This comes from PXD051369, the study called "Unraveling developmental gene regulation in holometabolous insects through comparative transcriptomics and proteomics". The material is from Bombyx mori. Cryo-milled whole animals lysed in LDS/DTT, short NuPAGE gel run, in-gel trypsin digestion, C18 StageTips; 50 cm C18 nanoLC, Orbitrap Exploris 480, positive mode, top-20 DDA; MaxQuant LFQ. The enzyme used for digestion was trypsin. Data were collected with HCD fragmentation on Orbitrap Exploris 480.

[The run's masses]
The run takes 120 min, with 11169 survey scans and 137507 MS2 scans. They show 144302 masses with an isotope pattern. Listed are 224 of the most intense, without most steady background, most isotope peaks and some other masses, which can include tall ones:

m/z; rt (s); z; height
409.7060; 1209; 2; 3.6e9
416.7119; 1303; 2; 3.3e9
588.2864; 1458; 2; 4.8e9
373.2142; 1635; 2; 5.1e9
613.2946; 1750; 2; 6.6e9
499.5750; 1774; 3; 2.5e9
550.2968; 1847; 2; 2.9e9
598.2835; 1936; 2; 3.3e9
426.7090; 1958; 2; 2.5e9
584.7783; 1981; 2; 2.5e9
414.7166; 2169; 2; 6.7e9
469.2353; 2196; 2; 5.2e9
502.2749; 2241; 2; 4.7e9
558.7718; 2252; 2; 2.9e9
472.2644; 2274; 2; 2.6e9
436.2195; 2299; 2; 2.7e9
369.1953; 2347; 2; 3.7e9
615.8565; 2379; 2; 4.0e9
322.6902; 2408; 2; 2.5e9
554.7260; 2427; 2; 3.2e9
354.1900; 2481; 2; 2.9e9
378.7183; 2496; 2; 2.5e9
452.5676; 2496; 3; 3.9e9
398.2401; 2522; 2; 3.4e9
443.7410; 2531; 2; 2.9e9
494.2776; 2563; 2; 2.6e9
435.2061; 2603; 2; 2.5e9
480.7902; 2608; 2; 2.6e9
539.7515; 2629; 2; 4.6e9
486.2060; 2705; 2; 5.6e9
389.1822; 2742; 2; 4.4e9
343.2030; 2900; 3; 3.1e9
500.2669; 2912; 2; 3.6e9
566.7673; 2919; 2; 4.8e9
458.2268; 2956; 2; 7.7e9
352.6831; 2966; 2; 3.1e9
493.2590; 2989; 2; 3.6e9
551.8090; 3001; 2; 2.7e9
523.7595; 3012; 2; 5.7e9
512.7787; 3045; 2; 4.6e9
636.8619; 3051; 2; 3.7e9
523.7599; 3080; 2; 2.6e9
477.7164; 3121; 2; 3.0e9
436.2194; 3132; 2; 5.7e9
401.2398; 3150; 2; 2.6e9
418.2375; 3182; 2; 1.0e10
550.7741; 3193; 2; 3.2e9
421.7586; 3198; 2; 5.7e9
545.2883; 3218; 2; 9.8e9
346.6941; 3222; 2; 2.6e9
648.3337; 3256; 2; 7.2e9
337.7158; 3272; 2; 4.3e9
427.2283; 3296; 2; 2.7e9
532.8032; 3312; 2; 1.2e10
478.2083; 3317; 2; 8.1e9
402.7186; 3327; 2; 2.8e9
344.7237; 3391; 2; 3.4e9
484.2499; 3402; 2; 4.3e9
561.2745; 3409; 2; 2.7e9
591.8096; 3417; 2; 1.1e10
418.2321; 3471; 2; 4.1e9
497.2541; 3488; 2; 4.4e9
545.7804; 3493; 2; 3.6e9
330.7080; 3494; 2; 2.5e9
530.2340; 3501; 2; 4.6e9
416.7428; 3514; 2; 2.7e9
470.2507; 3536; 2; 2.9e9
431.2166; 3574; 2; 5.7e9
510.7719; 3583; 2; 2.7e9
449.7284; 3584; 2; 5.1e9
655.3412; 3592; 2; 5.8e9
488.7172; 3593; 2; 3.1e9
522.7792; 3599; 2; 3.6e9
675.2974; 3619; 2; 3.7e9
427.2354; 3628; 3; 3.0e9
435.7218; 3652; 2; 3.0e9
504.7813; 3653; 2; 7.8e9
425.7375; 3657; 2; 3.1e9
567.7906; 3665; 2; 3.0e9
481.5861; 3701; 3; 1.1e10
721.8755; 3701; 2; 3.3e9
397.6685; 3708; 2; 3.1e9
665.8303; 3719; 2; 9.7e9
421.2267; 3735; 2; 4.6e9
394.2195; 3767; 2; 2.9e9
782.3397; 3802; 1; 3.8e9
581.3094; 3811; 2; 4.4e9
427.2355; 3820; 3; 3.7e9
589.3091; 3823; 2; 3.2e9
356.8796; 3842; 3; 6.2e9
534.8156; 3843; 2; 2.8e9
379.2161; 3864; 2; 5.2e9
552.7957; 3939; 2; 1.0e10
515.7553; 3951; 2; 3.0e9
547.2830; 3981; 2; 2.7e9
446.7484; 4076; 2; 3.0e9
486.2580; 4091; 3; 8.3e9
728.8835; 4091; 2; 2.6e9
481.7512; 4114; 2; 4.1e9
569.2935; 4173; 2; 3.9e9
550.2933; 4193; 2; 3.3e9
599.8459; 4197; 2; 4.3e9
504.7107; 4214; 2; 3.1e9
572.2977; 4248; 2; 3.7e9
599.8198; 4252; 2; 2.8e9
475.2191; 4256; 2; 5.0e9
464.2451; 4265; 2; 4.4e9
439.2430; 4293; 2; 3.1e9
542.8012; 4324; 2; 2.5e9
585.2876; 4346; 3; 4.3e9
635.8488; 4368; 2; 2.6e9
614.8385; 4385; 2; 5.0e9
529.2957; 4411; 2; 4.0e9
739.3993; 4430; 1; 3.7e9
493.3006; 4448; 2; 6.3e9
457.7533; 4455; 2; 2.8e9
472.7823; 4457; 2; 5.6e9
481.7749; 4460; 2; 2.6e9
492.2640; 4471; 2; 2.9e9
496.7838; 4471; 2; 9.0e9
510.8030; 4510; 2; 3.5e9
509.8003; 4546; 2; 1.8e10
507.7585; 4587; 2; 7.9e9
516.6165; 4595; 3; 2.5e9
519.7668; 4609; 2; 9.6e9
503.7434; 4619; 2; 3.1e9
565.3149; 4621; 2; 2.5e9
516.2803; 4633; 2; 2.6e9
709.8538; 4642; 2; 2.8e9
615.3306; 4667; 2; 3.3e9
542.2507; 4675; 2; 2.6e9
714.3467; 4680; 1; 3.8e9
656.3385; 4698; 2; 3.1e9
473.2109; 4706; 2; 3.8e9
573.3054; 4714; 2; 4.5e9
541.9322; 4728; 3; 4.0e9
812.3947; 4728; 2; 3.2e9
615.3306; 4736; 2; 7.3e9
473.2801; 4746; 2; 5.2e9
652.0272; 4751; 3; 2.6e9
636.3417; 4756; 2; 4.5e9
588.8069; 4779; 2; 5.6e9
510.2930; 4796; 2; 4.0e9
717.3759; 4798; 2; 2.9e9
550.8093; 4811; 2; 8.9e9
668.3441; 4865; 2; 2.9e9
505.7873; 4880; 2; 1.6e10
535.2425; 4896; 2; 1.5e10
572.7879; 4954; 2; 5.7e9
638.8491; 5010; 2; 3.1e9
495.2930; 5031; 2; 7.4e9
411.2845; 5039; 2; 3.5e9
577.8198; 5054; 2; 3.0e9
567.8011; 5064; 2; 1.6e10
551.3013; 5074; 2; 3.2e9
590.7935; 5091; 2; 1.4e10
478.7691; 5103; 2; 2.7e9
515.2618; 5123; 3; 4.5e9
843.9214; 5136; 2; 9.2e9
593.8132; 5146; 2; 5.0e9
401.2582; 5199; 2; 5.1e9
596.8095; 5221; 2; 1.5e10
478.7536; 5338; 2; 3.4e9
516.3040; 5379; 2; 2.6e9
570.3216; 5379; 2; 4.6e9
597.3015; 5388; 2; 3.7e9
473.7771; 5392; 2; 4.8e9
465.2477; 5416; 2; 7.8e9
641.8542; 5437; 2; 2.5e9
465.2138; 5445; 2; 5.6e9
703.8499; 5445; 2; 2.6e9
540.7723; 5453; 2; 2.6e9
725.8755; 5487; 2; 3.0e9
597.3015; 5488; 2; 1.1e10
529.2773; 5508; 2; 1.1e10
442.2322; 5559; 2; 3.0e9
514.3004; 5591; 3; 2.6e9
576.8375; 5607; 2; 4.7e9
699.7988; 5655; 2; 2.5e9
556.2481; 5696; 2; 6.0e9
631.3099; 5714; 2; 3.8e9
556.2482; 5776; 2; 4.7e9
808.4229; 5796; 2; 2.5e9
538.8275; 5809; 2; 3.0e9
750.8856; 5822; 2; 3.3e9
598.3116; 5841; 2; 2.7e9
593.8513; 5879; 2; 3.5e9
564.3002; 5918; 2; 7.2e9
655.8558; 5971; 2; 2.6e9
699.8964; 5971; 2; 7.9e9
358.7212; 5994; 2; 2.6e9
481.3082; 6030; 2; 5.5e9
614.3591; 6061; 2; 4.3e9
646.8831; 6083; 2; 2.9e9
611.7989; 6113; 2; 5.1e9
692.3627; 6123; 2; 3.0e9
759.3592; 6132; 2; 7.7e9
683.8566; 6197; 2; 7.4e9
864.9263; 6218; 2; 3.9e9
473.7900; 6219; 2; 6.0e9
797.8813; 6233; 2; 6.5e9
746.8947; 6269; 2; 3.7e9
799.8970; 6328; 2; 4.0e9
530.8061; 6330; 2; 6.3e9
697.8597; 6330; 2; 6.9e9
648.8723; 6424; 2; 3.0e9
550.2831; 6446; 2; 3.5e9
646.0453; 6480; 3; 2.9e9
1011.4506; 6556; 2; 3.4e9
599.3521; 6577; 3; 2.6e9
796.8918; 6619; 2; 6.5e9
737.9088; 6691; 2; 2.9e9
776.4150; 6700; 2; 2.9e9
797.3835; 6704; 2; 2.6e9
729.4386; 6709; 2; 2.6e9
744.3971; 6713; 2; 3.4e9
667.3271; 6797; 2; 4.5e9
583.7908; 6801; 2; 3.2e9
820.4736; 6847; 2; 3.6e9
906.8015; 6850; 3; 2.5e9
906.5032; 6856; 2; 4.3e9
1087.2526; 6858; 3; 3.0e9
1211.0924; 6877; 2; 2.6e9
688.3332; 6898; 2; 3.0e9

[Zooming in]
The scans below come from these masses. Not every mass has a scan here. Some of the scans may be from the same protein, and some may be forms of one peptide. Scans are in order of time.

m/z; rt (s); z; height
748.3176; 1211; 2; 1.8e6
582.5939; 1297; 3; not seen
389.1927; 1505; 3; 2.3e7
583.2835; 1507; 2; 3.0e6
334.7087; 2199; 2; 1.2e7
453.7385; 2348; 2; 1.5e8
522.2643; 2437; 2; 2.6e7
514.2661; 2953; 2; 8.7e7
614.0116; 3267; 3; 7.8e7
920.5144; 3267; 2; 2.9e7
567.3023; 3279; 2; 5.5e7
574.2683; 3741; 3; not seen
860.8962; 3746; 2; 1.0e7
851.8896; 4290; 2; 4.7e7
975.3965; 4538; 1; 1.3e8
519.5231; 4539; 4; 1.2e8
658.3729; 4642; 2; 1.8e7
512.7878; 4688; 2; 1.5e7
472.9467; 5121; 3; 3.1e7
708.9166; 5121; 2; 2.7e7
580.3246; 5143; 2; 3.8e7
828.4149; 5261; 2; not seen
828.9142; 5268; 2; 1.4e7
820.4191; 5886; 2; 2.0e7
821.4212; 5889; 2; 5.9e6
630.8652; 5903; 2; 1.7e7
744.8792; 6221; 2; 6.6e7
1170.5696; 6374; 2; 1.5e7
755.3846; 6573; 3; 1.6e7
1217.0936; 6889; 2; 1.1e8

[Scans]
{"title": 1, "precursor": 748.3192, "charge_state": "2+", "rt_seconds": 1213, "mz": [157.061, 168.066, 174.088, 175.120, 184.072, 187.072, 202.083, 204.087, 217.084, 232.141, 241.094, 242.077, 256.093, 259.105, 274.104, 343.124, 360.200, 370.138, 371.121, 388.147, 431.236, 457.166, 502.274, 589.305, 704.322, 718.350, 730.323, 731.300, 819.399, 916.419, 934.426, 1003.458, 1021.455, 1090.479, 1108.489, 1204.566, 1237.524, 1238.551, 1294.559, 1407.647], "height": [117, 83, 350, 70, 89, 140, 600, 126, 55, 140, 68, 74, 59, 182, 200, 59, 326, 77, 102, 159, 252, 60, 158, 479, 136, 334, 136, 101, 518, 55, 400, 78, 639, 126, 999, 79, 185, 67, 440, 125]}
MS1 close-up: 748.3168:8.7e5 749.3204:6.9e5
ID: NSGESSDTESAAGAGR - 99%
From: Fasciclin-3 (A0A8R2HPW5)
Matched peaks:
mz,ion
175.12,y1 +R
232.14,y2 +G
360.20,y4 +GA
431.24,y5 +A
502.27,y6 +A
589.31,y7 +S
718.35,y8 +E
819.40,y9 +T
934.43,y10 +D
1021.46,y11 +S
1108.49,y12 +S
1237.52,y13 +E
1294.56,y14 +G
202.08,b2 +NS
259.11,b3 +G
388.15,b4 +E
916.42,y10-H2O
1090.48,y12-H2O
184.07,b2-H2O
241.09,b3-H2O
242.08,b3-NH3
370.14,b4-H2O
371.12,b4-NH3
457.17,b5-H2O
174.09,a2
187.07,int(GE)
217.08,int(ES)
256.09,int(SGE-H2O)
274.10,int(SGE)

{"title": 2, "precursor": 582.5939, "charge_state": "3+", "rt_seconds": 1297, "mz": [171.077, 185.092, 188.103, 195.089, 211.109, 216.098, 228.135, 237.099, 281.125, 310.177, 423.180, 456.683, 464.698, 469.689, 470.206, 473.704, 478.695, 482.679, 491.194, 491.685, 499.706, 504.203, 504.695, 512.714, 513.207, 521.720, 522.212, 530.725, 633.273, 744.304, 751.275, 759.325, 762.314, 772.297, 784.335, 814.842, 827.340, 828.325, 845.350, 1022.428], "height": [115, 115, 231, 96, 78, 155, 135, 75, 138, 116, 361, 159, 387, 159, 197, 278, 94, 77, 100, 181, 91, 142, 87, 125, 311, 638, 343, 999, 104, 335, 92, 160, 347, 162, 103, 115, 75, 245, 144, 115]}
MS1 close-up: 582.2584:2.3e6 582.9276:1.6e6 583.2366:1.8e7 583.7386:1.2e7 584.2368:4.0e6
ID: VQATDAHDAESQSEEK at M+1 - 55% / something else - 45%
From: Fasciclin-3 (A0A8R2HPW5), if the peptide is right
Matched peaks:
mz,ion
1022.43,y9
759.33,y14^2
228.14,b2 +VQ
814.84,y15-NH3^2
211.11,b2-NH3

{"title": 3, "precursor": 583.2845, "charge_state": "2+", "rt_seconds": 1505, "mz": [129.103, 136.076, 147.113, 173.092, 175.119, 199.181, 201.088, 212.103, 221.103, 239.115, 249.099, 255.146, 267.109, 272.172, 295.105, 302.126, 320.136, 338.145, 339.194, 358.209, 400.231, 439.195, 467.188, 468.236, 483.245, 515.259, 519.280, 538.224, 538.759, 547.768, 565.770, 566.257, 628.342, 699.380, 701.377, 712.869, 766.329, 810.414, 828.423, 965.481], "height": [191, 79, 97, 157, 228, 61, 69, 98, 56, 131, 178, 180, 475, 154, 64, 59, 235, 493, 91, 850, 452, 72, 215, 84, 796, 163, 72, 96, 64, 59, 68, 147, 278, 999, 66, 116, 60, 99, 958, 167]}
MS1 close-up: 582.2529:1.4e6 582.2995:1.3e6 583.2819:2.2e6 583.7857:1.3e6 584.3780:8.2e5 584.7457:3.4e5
ID: AEHEALDQPR - 99%
From: Fasciclin-3 (A0A8R2HPW5)
Matched peaks:
mz,ion
175.12,y1 +R
272.17,y2 +P
400.23,y3 +Q
515.26,y4 +D
628.34,y5 +L
699.38,y6 +A
828.42,y7 +E
965.48,y8 +H
483.25,y8^2
547.77,y9^2 +E
201.09,b2 +AE
338.15,b3 +H
467.19,b4 +E
538.22,b5 +A
255.15,y2-NH3
810.41,y7-H2O
538.76,y9-H2O^2
320.14,b3-H2O
173.09,a2
439.20,a4
239.12,int(EH-CO)
249.10,int(EH-H2O)
267.11,int(EH)

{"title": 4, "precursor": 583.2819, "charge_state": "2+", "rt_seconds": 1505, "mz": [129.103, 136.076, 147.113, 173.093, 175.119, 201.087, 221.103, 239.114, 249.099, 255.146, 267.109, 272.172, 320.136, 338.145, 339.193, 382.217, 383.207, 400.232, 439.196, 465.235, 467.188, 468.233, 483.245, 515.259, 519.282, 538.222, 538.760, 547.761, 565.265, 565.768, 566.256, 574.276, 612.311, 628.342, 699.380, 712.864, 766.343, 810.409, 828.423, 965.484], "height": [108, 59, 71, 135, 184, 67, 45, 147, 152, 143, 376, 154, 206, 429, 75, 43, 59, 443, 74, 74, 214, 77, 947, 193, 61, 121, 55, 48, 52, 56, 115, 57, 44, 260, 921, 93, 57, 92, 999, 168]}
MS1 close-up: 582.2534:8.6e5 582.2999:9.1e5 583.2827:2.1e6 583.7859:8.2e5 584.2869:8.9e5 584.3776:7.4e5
Same precursor as scan 3 and at about the same time. Recurring here: scan 3's y3, y4, y5, y6, y7, y8, y8^2 and y9^2.
ID: AEHEALDQPR - 99%
From: Fasciclin-3 (A0A8R2HPW5)
Matched peaks:
mz,ion
175.12,y1 +R
272.17,y2 +P
400.23,y3 +Q
515.26,y4 +D
628.34,y5 +L
699.38,y6 +A
828.42,y7 +E
965.48,y8 +H
483.25,y8^2
547.76,y9^2 +E
201.09,b2 +AE
338.15,b3 +H
467.19,b4 +E
538.22,b5 +A
766.34,b7 +LD
255.15,y2-NH3
382.22,y3-H2O
383.21,y3-NH3
810.41,y7-H2O
538.76,y9-H2O^2
320.14,b3-H2O
173.09,a2
439.20,a4
574.28,precursor-H2O^2
239.11,int(EH-CO)
249.10,int(EH-H2O)
267.11,int(EH)

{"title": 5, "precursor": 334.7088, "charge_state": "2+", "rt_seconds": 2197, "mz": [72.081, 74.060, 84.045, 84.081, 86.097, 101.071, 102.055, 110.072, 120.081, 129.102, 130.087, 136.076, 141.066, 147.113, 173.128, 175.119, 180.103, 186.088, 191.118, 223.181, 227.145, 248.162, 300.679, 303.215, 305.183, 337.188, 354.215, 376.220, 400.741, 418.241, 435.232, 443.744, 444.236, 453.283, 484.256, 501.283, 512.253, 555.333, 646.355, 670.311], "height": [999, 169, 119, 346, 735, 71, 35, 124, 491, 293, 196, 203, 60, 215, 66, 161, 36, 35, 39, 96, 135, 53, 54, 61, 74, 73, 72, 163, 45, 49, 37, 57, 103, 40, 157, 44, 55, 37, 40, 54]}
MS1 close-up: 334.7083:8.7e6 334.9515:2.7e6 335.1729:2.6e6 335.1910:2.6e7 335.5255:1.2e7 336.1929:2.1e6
ID: unassigned

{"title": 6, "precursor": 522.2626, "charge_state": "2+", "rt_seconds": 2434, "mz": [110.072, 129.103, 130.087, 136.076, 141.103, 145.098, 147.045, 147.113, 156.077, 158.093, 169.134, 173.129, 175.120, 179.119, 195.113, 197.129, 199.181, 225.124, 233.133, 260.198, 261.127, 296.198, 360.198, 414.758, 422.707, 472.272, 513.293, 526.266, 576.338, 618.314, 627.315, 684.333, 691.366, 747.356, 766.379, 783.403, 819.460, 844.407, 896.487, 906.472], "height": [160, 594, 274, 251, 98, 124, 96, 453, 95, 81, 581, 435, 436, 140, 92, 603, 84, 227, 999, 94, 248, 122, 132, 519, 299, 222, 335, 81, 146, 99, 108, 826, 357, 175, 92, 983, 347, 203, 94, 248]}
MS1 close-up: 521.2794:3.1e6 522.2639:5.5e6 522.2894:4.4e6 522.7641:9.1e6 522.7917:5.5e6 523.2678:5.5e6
ID: M[Oxidation]IVGTTSYR - 99%
From: Fasciclin-3 (A0A8R2HPW5)
Matched peaks:
mz,ion
175.12,y1 +R
526.27,y4 +TSY
627.32,y5 +T
684.33,y6 +G
783.40,y7 +V
896.49,y8 +I
261.13,b2 +M[Oxidation]I
360.20,b3 +V
158.09,y1-NH3
766.38,y7-NH3
197.13,b2-CH4SO
296.20,b3-CH4SO
233.13,a2
136.08,immonium Y

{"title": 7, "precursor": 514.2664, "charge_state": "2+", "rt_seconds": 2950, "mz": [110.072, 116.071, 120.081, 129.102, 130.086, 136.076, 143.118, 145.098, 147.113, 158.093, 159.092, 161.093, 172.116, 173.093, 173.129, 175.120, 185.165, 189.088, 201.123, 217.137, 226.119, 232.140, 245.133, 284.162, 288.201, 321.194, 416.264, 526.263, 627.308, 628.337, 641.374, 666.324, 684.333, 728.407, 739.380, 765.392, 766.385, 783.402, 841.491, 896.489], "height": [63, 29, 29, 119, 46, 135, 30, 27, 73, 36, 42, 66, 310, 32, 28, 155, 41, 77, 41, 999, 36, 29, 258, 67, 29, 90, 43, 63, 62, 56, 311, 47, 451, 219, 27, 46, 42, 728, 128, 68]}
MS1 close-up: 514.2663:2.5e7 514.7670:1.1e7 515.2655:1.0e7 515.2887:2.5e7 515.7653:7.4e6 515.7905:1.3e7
Compared with scan 6, the neutral mass is about 15.99 Da lighter. Shared peaks include scan 6's y1, y4, y5, y6, y7 and y8. Shifted by that mass: that scan's b2 to 245.13.
ID: MIVGTTSYR - 99%
From: Fasciclin-3 (A0A8R2HPW5)
Matched peaks:
mz,ion
175.12,y1 +R
526.26,y4 +TSY
627.31,y5 +T
684.33,y6 +G
783.40,y7 +V
896.49,y8 +I
245.13,b2 +MI
158.09,y1-NH3
666.32,y6-H2O
765.39,y7-H2O
217.14,a2
161.09,int(TS-CO)
189.09,int(TS)
136.08,immonium Y

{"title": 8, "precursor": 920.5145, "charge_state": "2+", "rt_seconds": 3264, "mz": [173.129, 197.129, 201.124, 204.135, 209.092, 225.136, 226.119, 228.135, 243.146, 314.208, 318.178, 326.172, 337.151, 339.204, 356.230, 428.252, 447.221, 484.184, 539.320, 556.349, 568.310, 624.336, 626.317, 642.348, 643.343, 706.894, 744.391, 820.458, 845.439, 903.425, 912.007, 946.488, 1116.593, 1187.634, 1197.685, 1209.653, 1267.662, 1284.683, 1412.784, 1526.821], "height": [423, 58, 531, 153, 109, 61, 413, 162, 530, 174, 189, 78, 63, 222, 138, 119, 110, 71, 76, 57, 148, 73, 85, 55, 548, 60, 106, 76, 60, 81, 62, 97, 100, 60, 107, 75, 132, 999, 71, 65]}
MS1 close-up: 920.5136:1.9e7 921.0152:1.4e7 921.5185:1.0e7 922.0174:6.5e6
ID: TVLNKPAGLTTTPVENKG - 99%
From: Adenylyl cyclase-associated protein (A0A8R2C7Y1)
Matched peaks:
mz,ion
204.14,y2 +KG
318.18,y3 +N
447.22,y4 +E
643.34,y6 +PV
744.39,y7 +T
845.44,y8 +T
946.49,y9 +T
1116.59,y11 +GL
1187.63,y12 +A
1284.68,y13 +P
1412.78,y14 +K
706.89,y14^2
1526.82,y15 +N
820.46,y16^2 +L
201.12,b2 +TV
314.21,b3 +L
428.25,b4 +N
556.35,b5 +K
1197.69,b12
626.32,y6-NH3
1267.66,y13-NH3
539.32,b5-NH3
173.13,a2
912.01,precursor-NH3^2
197.13,int(PV)
226.12,int(PAG)
228.14,int(LN)
243.15,int(NK)
326.17,int(PVE)
339.20,int(PAGL)
356.23,int(LNK)
568.31,int(PVENK)

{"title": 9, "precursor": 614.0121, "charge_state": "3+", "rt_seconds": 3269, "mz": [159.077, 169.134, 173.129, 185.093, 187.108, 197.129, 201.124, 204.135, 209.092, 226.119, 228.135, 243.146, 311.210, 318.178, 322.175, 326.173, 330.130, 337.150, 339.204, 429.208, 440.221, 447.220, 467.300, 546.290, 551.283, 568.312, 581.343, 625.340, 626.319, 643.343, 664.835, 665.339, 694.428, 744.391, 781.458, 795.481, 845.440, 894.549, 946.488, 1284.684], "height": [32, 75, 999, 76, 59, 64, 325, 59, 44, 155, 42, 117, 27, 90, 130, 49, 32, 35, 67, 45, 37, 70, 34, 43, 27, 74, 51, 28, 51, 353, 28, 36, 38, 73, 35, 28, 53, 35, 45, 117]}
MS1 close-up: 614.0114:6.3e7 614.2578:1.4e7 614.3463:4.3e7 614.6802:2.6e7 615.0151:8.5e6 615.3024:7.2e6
The same neutral mass as scan 8, in a different charge state and at about the same time. Recurring here: scan 8's y2, y3, y4, y6, y7, y8, y9 and y13.
ID: TVLNKPAGLTTTPVENKG - 99%
From: Adenylyl cyclase-associated protein (A0A8R2C7Y1)
Matched peaks:
mz,ion
204.14,y2 +KG
318.18,y3 +N
447.22,y4 +E
546.29,y5 +V
643.34,y6 +P
322.18,y6^2
744.39,y7 +T
845.44,y8 +T
946.49,y9 +T
1284.68,y13
201.12,b2 +TV
781.46,b8
894.55,b9 +L
187.11,y2-NH3
429.21,y4-H2O
626.32,y6-NH3
173.13,a2
169.13,int(PV-CO)
197.13,int(PV)
226.12,int(PAG)
228.14,int(LN)
243.15,int(NK)
326.17,int(PVE)
339.20,int(PAGL)
568.31,int(PVENK)

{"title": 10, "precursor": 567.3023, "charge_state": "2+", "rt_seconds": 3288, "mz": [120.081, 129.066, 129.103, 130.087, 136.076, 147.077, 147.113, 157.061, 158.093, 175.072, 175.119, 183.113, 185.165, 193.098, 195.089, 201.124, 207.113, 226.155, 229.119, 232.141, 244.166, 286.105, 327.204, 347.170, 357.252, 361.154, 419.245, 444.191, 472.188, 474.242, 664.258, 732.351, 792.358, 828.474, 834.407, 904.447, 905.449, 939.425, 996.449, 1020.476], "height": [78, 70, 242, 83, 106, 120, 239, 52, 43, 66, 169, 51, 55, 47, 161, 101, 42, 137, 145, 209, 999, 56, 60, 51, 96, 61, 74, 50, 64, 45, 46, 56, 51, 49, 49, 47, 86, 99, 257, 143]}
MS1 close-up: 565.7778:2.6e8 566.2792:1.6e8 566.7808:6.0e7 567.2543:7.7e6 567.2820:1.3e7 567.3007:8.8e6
ID: SSEM[Oxidation]NVLIPK - 90%
From: Adenylyl cyclase-associated protein (A0A8R2C7Y1)
Matched peaks:
mz,ion
147.11,y1 +K
244.17,y2 +P
357.25,y3 +I
175.07,b2 +SS
664.26,b6
129.10,y1-H2O
130.09,y1-NH3
226.16,y2-H2O
157.06,b2-H2O
286.11,b3-H2O
147.08,a2
327.20,int(NVL)
361.15,int(M[Oxidation]NV)
474.24,int(M[Oxidation]NVL)

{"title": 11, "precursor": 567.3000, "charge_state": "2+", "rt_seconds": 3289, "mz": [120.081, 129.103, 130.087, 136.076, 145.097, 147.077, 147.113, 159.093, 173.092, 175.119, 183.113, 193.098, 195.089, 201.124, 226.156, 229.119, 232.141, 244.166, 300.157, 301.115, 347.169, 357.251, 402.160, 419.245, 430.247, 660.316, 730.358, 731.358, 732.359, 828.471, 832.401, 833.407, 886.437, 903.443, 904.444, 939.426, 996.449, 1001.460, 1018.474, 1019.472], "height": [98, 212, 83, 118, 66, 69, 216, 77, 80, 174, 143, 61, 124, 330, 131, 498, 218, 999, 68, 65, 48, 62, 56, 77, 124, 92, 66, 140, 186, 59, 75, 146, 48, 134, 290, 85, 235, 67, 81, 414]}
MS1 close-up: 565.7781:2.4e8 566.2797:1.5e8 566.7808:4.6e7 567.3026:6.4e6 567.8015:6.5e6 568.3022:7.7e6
Same precursor as scan 10 and at about the same time. The peaks in common include scan 10's y1, y2 and y3.
ID: SSEM[Oxidation]NVLIPK - 90%
From: Adenylyl cyclase-associated protein (A0A8R2C7Y1)
Matched peaks:
mz,ion
147.11,y1 +K
244.17,y2 +P
357.25,y3 +I
129.10,y1-H2O
130.09,y1-NH3
226.16,y2-H2O
147.08,a2

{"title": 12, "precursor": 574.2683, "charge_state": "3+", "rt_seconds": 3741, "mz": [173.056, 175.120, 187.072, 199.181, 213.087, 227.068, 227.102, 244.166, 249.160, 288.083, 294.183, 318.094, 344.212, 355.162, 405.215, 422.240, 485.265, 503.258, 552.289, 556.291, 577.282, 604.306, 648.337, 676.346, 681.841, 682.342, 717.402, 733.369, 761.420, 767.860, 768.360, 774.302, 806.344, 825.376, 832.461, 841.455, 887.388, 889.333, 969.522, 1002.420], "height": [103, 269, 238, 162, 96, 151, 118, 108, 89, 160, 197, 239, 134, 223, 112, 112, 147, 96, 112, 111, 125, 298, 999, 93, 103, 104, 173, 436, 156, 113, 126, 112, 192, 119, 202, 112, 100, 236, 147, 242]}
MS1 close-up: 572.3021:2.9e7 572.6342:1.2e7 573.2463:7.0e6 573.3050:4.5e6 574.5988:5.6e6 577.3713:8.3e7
ID: AN[Deamidated]GDYTEHAIPEQFK - 98%
From: Adenylyl cyclase-associated protein (A0A8R2C7Y1)
Matched peaks:
mz,ion
294.18,y2 +FK
422.24,y3 +Q
648.34,y5 +PE
761.42,y6 +I
832.46,y7 +A
969.52,y8 +H
485.27,y8^2
681.84,y11^2 +YTE
767.86,y13^2 +GD
825.38,y14^2 +N[Deamidated]
187.07,b2 +AN[Deamidated]
889.33,b8
405.22,y3-NH3
227.07,b3-NH3
173.06,int(N[Deamidated]G)
227.10,int(PE)
288.08,int(N[Deamidated]GD)
355.16,int(PEQ)
682.34,y11^2 13C
768.36,y13^2 13C

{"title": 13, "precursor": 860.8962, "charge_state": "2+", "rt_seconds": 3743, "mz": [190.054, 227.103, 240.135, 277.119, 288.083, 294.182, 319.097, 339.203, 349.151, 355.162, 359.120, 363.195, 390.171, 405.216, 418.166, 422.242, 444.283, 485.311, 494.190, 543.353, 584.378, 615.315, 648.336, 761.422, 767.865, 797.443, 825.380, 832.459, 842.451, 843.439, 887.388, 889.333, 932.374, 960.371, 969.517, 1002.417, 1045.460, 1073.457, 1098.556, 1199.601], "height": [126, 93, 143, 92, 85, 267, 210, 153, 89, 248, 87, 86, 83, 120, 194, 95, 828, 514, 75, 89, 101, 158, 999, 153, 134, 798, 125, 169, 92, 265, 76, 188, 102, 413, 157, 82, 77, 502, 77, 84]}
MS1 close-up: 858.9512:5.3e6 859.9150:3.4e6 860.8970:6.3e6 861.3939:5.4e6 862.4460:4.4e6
Same neutral mass as scan 12, in a different charge state and at about the same time. The peaks in common include that scan's y2, y3, y5, y6, y7, y8, y13^2 and y14^2.
ID: AN[Deamidated]GDYTEHAIPEQFK - 99%
From: Adenylyl cyclase-associated protein (A0A8R2C7Y1)
Matched peaks:
mz,ion
294.18,y2 +FK
422.24,y3 +Q
648.34,y5 +PE
761.42,y6 +I
832.46,y7 +A
969.52,y8 +H
1098.56,y9 +E
1199.60,y10 +T
767.87,y13^2 +GDY
825.38,y14^2 +N[Deamidated]
359.12,b4
889.33,b8
960.37,b9 +A
1073.46,b10 +I
405.22,y3-NH3
932.37,a9
1045.46,a10
227.10,int(PE)
288.08,int(N[Deamidated]GD)
355.16,int(PEQ)

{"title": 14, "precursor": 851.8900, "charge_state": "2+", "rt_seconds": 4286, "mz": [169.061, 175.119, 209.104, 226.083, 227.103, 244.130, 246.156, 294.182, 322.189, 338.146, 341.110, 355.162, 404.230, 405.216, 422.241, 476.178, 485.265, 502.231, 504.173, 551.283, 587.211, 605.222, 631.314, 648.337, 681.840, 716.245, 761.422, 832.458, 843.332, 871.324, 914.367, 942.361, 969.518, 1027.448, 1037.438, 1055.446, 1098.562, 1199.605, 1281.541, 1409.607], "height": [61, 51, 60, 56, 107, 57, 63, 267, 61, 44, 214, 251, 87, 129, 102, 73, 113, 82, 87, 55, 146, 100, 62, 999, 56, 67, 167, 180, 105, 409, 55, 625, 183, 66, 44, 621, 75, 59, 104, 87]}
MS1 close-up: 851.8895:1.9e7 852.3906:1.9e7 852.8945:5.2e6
Against scan 13, the neutral mass is about 18.01 Da lighter. Recurring here: that scan's y2, y3, y5, y6, y7, y8, y9 and y10. Moved by the same mass: scan 13's b4 to 341.11, b8 to 871.32, b9 to 942.36, b10 to 1055.45.
ID: AN[Ammonia-loss]GDYTEHAIPEQFK - 75% / something else - 25%
From: Adenylyl cyclase-associated protein (A0A8R2C7Y1), if the peptide is right
Matched peaks:
mz,ion
294.18,y2 +FK
422.24,y3 +Q
551.28,y4 +E
648.34,y5 +P
761.42,y6 +I
832.46,y7 +A
969.52,y8 +H
485.27,y8^2
1098.56,y9 +E
1199.61,y10 +T
681.84,y11^2 +Y
169.06,b2 +AN[Ammonia-loss]
226.08,b3 +G
341.11,b4 +D
504.17,b5 +Y
605.22,b6 +T
871.32,b8 +EH
942.36,b9 +A
1055.45,b10 +I
1281.54,b12 +PE
1409.61,b13 +Q
404.23,y3-H2O
405.22,y3-NH3
631.31,y5-NH3
587.21,b6-H2O
1037.44,b10-H2O
476.18,a5
843.33,a8
914.37,a9
1027.45,a10
209.10,int(HA)
227.10,int(PE)
322.19,int(HAI)
338.15,int(EHA)
355.16,int(PEQ)
502.23,int(PEQF)

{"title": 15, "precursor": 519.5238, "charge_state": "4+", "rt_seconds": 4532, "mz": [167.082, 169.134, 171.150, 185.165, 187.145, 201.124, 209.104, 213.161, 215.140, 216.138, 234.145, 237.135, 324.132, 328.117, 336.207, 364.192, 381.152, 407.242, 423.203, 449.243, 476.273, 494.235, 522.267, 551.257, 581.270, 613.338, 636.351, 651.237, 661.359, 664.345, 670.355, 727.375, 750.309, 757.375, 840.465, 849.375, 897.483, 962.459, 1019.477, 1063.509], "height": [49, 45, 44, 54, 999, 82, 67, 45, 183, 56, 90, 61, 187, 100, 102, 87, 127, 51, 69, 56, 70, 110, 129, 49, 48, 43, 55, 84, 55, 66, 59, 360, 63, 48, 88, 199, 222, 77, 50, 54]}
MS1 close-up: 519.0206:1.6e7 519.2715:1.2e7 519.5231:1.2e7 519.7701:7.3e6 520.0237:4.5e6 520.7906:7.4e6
ID: no reliable match
A peptide near this m/z would explain some peaks: TLVVHADPDDLGLGGHELSK (4+, m/z 519.02): b2 215.14, y2 234.15, y4 476.27, y6 670.36, y7 727.38, y9 897.48, b10 1063.51

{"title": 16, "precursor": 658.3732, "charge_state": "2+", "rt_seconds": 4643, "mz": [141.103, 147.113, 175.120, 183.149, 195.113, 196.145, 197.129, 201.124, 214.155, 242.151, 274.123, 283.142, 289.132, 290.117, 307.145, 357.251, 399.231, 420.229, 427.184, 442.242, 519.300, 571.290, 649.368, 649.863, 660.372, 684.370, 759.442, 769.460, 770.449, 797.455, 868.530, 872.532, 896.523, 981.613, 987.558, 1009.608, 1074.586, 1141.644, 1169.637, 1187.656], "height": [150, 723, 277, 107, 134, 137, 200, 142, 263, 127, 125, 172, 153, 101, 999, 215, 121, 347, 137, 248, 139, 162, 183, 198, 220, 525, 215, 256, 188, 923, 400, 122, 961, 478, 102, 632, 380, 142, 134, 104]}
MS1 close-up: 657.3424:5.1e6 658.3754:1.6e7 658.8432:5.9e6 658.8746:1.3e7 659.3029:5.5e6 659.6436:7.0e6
ID: RIGDELIVLC[Carbamidomethyl]K - 99%
From: Fasciclin-3 (A0A8R2HPW5)
Matched peaks:
mz,ion
147.11,y1 +K
307.15,y2 +C[Carbamidomethyl]
420.23,y3 +L
519.30,y4 +V
442.24,b4
571.29,b5 +E
684.37,b6 +L
797.46,b7 +I
399.23,b7^2
896.52,b8 +V
1009.61,b9 +L
1169.64,b10 +C[Carbamidomethyl]
289.13,y2-H2O
290.12,y2-NH3
769.46,a7
868.53,a8
981.61,a9
1141.64,a10
649.37,precursor-H2O^2
649.86,precursor-NH3^2
274.12,int(LC[Carbamidomethyl])

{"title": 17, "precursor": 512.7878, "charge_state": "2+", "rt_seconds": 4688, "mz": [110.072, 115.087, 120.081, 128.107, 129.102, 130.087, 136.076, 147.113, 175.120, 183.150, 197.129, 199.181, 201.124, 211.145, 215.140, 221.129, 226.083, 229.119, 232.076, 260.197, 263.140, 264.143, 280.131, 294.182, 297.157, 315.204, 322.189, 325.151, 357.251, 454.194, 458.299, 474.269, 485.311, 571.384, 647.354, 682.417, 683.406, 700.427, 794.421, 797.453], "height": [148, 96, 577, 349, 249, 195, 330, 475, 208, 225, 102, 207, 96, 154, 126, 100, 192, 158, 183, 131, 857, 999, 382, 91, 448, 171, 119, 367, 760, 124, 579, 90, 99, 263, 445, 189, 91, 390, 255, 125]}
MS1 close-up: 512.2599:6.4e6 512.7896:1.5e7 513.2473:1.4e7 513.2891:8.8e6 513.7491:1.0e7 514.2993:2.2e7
ID: [Gln->pyro-Glu]-QNVEITPIK - 99%
From: Fasciclin-3 (A0A8R2HPW5)
Matched peaks:
mz,ion
147.11,y1 +K
260.20,y2 +I
357.25,y3 +P
458.30,y4 +T
571.38,y5 +I
700.43,y6 +E
226.08,b2 +[Gln->pyro-Glu]-QN
325.15,b3 +V
454.19,b4 +E
129.10,y1-H2O
130.09,y1-NH3
682.42,y6-H2O
683.41,y6-NH3
297.16,a3

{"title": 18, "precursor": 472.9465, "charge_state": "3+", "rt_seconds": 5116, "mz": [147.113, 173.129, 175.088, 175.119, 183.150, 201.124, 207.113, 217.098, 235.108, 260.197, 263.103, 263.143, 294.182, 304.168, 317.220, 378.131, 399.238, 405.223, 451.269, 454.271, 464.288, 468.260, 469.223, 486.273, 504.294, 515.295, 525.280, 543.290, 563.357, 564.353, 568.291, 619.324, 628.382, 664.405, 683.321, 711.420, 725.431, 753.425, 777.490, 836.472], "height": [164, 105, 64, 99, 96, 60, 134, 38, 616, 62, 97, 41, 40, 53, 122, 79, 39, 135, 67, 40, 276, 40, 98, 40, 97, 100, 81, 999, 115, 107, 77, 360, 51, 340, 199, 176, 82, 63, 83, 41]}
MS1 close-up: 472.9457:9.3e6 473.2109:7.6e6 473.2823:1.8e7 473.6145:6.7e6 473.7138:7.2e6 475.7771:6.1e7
ID: RLESGPITVFGLK - 99%
From: Fasciclin-3 (A0A8R2HPW5)
Matched peaks:
mz,ion
147.11,y1 +K
260.20,y2 +L
317.22,y3 +G
464.29,y4 +F
563.36,y5 +V
664.41,y6 +T
777.49,y7 +I
399.24,b3 +RLE
486.27,b4 +S
543.29,b5 +G
753.43,b7 +PI
468.26,b4-H2O
525.28,b5-H2O
263.14,b5-H2O^2
836.47,b8-H2O
515.30,a5
725.43,a7
173.13,int(TV-CO)
201.12,int(TV)
304.17,int(VFG)
Looks chimeric with: DFDVFM[Oxidation]R (2+, m/z 473.21): y1 175.12, b2 263.10, b3 378.13, y3 469.22, y4 568.29, y5 683.32

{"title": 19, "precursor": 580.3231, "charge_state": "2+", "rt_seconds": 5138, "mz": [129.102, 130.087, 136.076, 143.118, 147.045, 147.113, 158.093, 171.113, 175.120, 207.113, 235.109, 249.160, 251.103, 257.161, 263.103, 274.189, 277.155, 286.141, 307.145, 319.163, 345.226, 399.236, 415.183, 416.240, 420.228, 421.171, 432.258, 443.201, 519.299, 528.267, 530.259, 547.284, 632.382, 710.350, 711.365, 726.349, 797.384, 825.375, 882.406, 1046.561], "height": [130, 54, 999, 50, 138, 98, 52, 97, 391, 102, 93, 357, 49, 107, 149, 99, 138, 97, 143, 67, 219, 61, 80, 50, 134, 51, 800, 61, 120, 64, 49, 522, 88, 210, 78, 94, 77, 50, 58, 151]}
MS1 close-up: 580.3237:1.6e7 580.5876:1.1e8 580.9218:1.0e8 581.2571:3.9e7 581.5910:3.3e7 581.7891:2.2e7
Relative to scan 16, this peptide measures about 156.10 Da lighter. Shared peaks include scan 16's y1, y2, y3 and y4. Moved by the same mass: that scan's b4 to 286.14 (b3 here), b5 to 415.18 (b4 here), b6 to 528.27 (b5 here).
ID: IGDELIVLC[Carbamidomethyl]K - 99%
From: Fasciclin-3 (A0A8R2HPW5)
Matched peaks:
mz,ion
147.11,y1 +K
307.15,y2 +C[Carbamidomethyl]
420.23,y3 +L
519.30,y4 +V
632.38,y5 +I
1046.56,y9
171.11,b2 +IG
286.14,b3 +D
415.18,b4 +E
528.27,b5 +L
129.10,y1-H2O
130.09,y1-NH3
143.12,a2

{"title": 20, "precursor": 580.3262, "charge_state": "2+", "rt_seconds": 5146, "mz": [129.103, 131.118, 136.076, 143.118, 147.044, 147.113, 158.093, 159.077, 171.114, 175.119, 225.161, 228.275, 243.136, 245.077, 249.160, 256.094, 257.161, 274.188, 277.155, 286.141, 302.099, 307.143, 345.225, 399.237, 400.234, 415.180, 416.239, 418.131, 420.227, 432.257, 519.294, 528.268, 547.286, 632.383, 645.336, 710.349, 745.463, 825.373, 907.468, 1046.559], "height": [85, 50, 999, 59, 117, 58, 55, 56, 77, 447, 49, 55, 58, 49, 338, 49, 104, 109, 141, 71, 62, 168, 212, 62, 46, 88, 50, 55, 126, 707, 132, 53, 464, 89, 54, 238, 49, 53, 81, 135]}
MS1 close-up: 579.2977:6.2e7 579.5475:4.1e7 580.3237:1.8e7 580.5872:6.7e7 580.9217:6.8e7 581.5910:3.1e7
The same precursor as scan 19 and at about the same time. Shared peaks include that scan's b4, b5, y1, y2, y3, y4, y5 and y9.
ID: IGDELIVLC[Carbamidomethyl]K - 99%
From: Fasciclin-3 (A0A8R2HPW5)
Matched peaks:
mz,ion
147.11,y1 +K
307.14,y2 +C[Carbamidomethyl]
420.23,y3 +L
519.29,y4 +V
632.38,y5 +I
745.46,y6 +L
1046.56,y9 +GDE
171.11,b2 +IG
286.14,b3 +D
415.18,b4 +E
528.27,b5 +L
129.10,y1-H2O
143.12,a2

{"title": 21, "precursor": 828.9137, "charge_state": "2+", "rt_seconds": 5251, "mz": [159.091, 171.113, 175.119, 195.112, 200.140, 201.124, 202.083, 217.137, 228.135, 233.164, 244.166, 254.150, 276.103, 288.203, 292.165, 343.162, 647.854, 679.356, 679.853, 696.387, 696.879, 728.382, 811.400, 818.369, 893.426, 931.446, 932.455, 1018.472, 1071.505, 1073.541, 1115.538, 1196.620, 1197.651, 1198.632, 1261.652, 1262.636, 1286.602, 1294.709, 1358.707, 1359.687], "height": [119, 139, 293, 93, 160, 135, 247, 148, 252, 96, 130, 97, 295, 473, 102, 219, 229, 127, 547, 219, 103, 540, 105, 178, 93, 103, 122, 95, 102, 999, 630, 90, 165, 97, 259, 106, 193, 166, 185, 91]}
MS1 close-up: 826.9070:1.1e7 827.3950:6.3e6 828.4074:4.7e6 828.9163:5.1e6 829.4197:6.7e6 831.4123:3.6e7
ID: SNPPPTAVWM[Oxidation]VGDIR at M+1 - 30% / something else - 70%
From: Fasciclin-3 (A0A8R2HPW5), if the peptide is right
Matched peaks:
mz,ion
175.12,y1 +R
288.20,y2 +I
679.36,y12^2
202.08,b2 +SN
932.46,b9-H2O
159.09,immonium W
679.85,y12^2 13C

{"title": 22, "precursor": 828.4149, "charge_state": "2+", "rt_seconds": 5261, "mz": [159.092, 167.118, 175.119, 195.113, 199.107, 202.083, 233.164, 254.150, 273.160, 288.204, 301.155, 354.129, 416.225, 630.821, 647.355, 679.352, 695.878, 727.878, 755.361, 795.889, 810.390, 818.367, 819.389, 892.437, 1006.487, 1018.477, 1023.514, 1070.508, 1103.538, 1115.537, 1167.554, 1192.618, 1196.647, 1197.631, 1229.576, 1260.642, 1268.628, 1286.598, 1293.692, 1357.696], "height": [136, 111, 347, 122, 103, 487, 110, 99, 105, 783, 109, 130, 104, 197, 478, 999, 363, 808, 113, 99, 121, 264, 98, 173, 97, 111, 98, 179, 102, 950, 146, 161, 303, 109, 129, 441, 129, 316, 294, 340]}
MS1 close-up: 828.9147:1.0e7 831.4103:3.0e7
ID: SNPPPTAVWM[Oxidation]VGDIR - 90%
From: Fasciclin-3 (A0A8R2HPW5)
Matched peaks:
mz,ion
175.12,y1 +R
288.20,y2 +I
892.44,y7
1260.64,y11
630.82,y11^2
1357.70,y12 +P
679.35,y12^2
727.88,y13^2 +P
202.08,b2 +SN
1196.65,y11-CH4SO
1293.69,y12-CH4SO
647.36,y12-CH4SO^2
695.88,y13-CH4SO^2
167.12,int(PP-CO)
195.11,int(PP)
199.11,int(PT)
159.09,immonium W

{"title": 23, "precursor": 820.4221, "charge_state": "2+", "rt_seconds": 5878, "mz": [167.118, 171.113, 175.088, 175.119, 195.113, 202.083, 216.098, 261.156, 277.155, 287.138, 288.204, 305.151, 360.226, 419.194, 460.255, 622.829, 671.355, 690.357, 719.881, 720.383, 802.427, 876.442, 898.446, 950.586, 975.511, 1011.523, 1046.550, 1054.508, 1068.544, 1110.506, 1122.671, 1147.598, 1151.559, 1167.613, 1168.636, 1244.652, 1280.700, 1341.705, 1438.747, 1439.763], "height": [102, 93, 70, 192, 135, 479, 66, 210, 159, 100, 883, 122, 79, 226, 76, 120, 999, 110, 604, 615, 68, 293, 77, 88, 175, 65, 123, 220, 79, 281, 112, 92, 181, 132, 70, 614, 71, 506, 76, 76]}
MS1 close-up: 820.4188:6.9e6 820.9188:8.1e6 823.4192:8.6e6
Relative to scan 22, this peptide measures about 15.99 Da lighter. Recurring here: that scan's b2, y1 and y2. Moved by the same mass, divided by the ion's charge: that scan's y7 to 876.44, y11 to 1244.65, y11^2 to 622.83, y12 to 1341.71, y12^2 to 671.36.
ID: SNPPPTAVWMVGDIR - 99%
From: Fasciclin-3 (A0A8R2HPW5)
Matched peaks:
mz,ion
175.12,y1 +R
288.20,y2 +I
460.26,y4 +GD
690.36,y6 +MV
876.44,y7 +W
975.51,y8 +V
1046.55,y9 +A
1147.60,y10 +T
1244.65,y11 +P
622.83,y11^2
1341.71,y12 +P
671.36,y12^2
1438.75,y13 +P
719.88,y13^2
202.08,b2 +SN
167.12,int(PP-CO)
171.11,int(AV)
195.11,int(PP)
720.38,y13^2 13C

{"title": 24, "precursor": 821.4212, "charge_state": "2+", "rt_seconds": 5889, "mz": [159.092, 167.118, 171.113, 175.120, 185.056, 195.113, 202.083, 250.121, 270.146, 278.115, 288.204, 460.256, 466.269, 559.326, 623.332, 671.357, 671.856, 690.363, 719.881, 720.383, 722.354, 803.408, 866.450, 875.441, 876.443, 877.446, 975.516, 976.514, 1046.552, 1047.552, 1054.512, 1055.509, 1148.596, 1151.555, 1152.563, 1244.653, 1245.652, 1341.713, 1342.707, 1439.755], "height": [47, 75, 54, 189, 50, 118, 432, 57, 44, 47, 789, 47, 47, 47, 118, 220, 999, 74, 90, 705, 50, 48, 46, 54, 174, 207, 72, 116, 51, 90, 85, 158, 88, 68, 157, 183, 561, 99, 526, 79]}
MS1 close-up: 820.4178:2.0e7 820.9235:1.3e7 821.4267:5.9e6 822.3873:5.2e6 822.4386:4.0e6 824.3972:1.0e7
ID: SNPPPTAVWMVGDIR at M+2 - 99%
From: Fasciclin-3 (A0A8R2HPW5)
Matched peaks:
mz,ion
175.12,y1 +R
288.20,y2 +I
460.26,y4 +GD
559.33,y5 +V
690.36,y6 +M
876.44,y7 +W
975.52,y8 +V
1046.55,y9 +A
1244.65,y11 +PT
1341.71,y12 +P
671.36,y12^2
719.88,y13^2 +P
202.08,b2 +SN
185.06,b2-NH3
270.15,int(PTA)
466.27,int(PPTAV)
159.09,immonium W
671.86,y12^2 13C
720.38,y13^2 13C
877.45,y7 13C
976.51,y8 13C
1047.55,y9 13C
1245.65,y11 13C
1342.71,y12 13C

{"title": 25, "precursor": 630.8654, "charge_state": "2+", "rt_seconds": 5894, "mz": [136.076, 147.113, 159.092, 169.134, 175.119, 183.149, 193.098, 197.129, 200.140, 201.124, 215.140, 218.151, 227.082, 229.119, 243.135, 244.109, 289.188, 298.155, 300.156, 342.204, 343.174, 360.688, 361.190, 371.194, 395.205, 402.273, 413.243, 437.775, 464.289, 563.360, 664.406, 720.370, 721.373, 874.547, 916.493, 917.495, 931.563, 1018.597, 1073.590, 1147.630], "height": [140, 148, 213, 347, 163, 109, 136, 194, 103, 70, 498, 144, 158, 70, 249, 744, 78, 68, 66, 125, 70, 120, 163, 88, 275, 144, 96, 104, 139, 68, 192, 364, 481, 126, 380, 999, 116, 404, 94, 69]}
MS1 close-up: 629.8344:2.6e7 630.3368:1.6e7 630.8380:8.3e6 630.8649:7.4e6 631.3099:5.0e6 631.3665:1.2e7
Against scan 18, the neutral mass is about 156.10 Da lighter. Shared peaks include that scan's y1, y4, y5 and y6. Moved by the same mass: scan 18's b3 to 243.14 (b2 here).
ID: LESGPITVFGLK - 99%
From: Fasciclin-3 (A0A8R2HPW5)
Matched peaks:
mz,ion
147.11,y1 +K
464.29,y4 +FGL
563.36,y5 +V
664.41,y6 +T
874.55,y8 +PI
437.78,y8^2
931.56,y9 +G
1018.60,y10 +S
1147.63,y11 +E
243.14,b2 +LE
215.14,a2

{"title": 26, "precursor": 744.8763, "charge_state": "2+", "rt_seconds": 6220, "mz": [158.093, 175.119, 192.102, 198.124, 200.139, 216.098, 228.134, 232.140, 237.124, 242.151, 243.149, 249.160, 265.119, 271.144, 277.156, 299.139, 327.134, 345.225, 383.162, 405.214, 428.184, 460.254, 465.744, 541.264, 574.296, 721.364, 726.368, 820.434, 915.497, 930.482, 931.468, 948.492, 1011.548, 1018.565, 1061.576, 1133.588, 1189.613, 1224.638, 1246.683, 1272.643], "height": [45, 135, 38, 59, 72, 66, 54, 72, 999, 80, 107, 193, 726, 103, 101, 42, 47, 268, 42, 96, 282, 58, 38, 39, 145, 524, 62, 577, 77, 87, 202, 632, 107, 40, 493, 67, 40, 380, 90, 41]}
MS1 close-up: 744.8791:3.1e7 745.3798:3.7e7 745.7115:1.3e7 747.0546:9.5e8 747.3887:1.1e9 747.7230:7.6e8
ID: TYYLQVFNDLGR - 99%
From: Fasciclin-3 (A0A8R2HPW5)
Matched peaks:
mz,ion
175.12,y1 +R
232.14,y2 +G
345.23,y3 +L
460.25,y4 +D
574.30,y5 +N
721.36,y6 +F
820.43,y7 +V
948.49,y8 +Q
1061.58,y9 +L
1224.64,y10 +Y
265.12,b2 +TY
428.18,b3 +Y
541.26,b4 +L
158.09,y1-NH3
930.48,y8-H2O
931.47,y8-NH3
465.74,y8-H2O^2
237.12,a2
200.14,int(QV-CO)
228.13,int(QV)
242.15,int(LQ)
249.16,int(YL-CO)
277.16,int(YL)
299.14,int(YY-CO)
327.13,int(YY)
405.21,int(YLQ)

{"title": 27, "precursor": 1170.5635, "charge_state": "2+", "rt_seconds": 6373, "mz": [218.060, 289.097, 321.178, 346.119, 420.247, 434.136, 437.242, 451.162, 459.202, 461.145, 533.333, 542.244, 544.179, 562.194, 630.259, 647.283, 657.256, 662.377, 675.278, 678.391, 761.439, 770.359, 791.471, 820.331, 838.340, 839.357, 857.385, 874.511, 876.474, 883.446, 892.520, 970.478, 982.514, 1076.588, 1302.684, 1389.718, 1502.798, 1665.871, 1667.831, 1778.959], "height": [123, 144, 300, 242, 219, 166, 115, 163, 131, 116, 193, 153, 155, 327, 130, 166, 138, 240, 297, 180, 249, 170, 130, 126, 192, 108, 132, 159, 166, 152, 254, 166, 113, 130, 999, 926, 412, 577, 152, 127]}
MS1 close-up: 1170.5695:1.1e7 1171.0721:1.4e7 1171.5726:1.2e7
ID: TDGC[Carbamidomethyl]QIYLSPESLDVEIVSSK - 99%
From: Adenylyl cyclase-associated protein (A0A8R2C7Y1)
Matched peaks:
mz,ion
321.18,y3 +SSK
420.25,y4 +V
533.33,y5 +I
662.38,y6 +E
761.44,y7 +V
876.47,y8 +D
1076.59,y10 +SL
1302.68,y12 +PE
1389.72,y13 +S
1502.80,y14 +L
1665.87,y15 +Y
1778.96,y16 +I
434.14,b4
562.19,b5 +Q
675.28,b6 +I
838.34,b7 +Y
544.18,b5-H2O
820.33,b7-H2O
647.28,a6
218.06,int(GC[Carbamidomethyl])
289.10,int(C[Carbamidomethyl]Q)
346.12,int(GC[Carbamidomethyl]Q)
459.20,int(GC[Carbamidomethyl]QI)
461.15,int(DGC[Carbamidomethyl]Q)
542.24,int(PESLD)

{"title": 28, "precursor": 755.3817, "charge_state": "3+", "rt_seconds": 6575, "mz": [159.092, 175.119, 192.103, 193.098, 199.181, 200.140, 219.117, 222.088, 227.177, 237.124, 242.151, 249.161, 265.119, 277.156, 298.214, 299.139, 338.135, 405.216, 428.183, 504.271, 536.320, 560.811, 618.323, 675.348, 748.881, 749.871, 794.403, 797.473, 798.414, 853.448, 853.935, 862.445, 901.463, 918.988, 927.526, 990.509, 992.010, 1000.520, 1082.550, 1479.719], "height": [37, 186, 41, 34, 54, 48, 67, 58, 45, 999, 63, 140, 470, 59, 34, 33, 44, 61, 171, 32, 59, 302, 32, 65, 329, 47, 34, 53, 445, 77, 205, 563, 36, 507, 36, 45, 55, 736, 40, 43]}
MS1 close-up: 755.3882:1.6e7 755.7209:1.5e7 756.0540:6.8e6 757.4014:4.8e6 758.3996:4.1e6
Compared with scan 26, the neutral mass is about 775.39 Da heavier. The peaks in common include that scan's b2, b3 and y1.
ID: TYYLQVFNDLGREEFTLR - 99%
From: Fasciclin-3 (A0A8R2HPW5)
Matched peaks:
mz,ion
175.12,y1 +R
536.32,y4 +FTL
794.40,y6 +EE
504.27,y8^2 +GR
560.81,y9^2 +L
618.32,y10^2 +D
675.35,y11^2 +N
748.88,y12^2 +F
798.41,y13^2 +V
862.45,y14^2 +Q
918.99,y15^2 +L
1000.52,y16^2 +Y
265.12,b2 +TY
428.18,b3 +Y
990.51,y8-NH3
1479.72,y12-NH3
853.94,y14-NH3^2
992.01,y16-NH3^2
237.12,a2
242.15,int(LQ)
249.16,int(YL-CO)
277.16,int(YL)
405.22,int(YLQ)

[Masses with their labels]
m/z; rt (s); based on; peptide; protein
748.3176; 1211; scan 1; NSGESSDTESAAGAGR; Fasciclin-3 (A0A8R2HPW5)
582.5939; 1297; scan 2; VQATDAHDAESQSEEK at M+1 (uncertain); Fasciclin-3 (A0A8R2HPW5), if the peptide is right
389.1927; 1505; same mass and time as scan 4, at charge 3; AEHEALDQPR; Fasciclin-3 (A0A8R2HPW5)
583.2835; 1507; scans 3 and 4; AEHEALDQPR; Fasciclin-3 (A0A8R2HPW5)
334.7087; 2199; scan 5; unlabelled; -
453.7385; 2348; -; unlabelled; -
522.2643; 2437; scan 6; M[Oxidation]IVGTTSYR; Fasciclin-3 (A0A8R2HPW5)
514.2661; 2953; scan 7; MIVGTTSYR; Fasciclin-3 (A0A8R2HPW5)
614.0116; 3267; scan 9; TVLNKPAGLTTTPVENKG; Adenylyl cyclase-associated protein (A0A8R2C7Y1)
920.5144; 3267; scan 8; TVLNKPAGLTTTPVENKG; Adenylyl cyclase-associated protein (A0A8R2C7Y1)
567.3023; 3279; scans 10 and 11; SSEM[Oxidation]NVLIPK; Adenylyl cyclase-associated protein (A0A8R2C7Y1)
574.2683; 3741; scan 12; AN[Deamidated]GDYTEHAIPEQFK; Adenylyl cyclase-associated protein (A0A8R2C7Y1)
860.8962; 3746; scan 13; AN[Deamidated]GDYTEHAIPEQFK; Adenylyl cyclase-associated protein (A0A8R2C7Y1)
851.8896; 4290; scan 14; AN[Ammonia-loss]GDYTEHAIPEQFK (uncertain); Adenylyl cyclase-associated protein (A0A8R2C7Y1), if the peptide is right
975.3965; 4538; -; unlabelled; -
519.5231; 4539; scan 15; unlabelled; -
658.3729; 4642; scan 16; RIGDELIVLC[Carbamidomethyl]K; Fasciclin-3 (A0A8R2HPW5)
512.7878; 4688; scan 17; [Gln->pyro-Glu]-QNVEITPIK; Fasciclin-3 (A0A8R2HPW5)
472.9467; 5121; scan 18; RLESGPITVFGLK; Fasciclin-3 (A0A8R2HPW5)
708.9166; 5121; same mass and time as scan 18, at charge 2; RLESGPITVFGLK; Fasciclin-3 (A0A8R2HPW5)
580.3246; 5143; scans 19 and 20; IGDELIVLC[Carbamidomethyl]K; Fasciclin-3 (A0A8R2HPW5)
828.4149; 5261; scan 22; SNPPPTAVWM[Oxidation]VGDIR; Fasciclin-3 (A0A8R2HPW5)
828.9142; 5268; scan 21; SNPPPTAVWM[Oxidation]VGDIR at M+1 (only a guess); Fasciclin-3 (A0A8R2HPW5), if the peptide is right
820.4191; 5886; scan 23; SNPPPTAVWMVGDIR; Fasciclin-3 (A0A8R2HPW5)
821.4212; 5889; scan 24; SNPPPTAVWMVGDIR at M+2; Fasciclin-3 (A0A8R2HPW5)
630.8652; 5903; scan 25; LESGPITVFGLK; Fasciclin-3 (A0A8R2HPW5)
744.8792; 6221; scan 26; TYYLQVFNDLGR; Fasciclin-3 (A0A8R2HPW5)
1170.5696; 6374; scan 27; TDGC[Carbamidomethyl]QIYLSPESLDVEIVSSK; Adenylyl cyclase-associated protein (A0A8R2C7Y1)
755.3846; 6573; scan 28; TYYLQVFNDLGREEFTLR; Fasciclin-3 (A0A8R2HPW5)
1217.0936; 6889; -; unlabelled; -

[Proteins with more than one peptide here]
- Scans 1, 3, 4, 6, 7, 16, 17, 18, 19, 20, 22, 23, 24, 25, 26 and 28: 11 peptides of Fasciclin-3 (A0A8R2HPW5). These scans cover residues 48-56, 60-70, 80-88, 234-243, 257-269, 282-296, 338-355 and 423-438 of its 516 residues. Scans 2 and 21 may belong here too.
- Scans 8, 9, 10, 11, 12, 13 and 27: 4 peptides of Adenylyl cyclase-associated protein (A0A8R2C7Y1). These scans cover residues 443-506 of its 506 residues. Scan 14 may belong here too.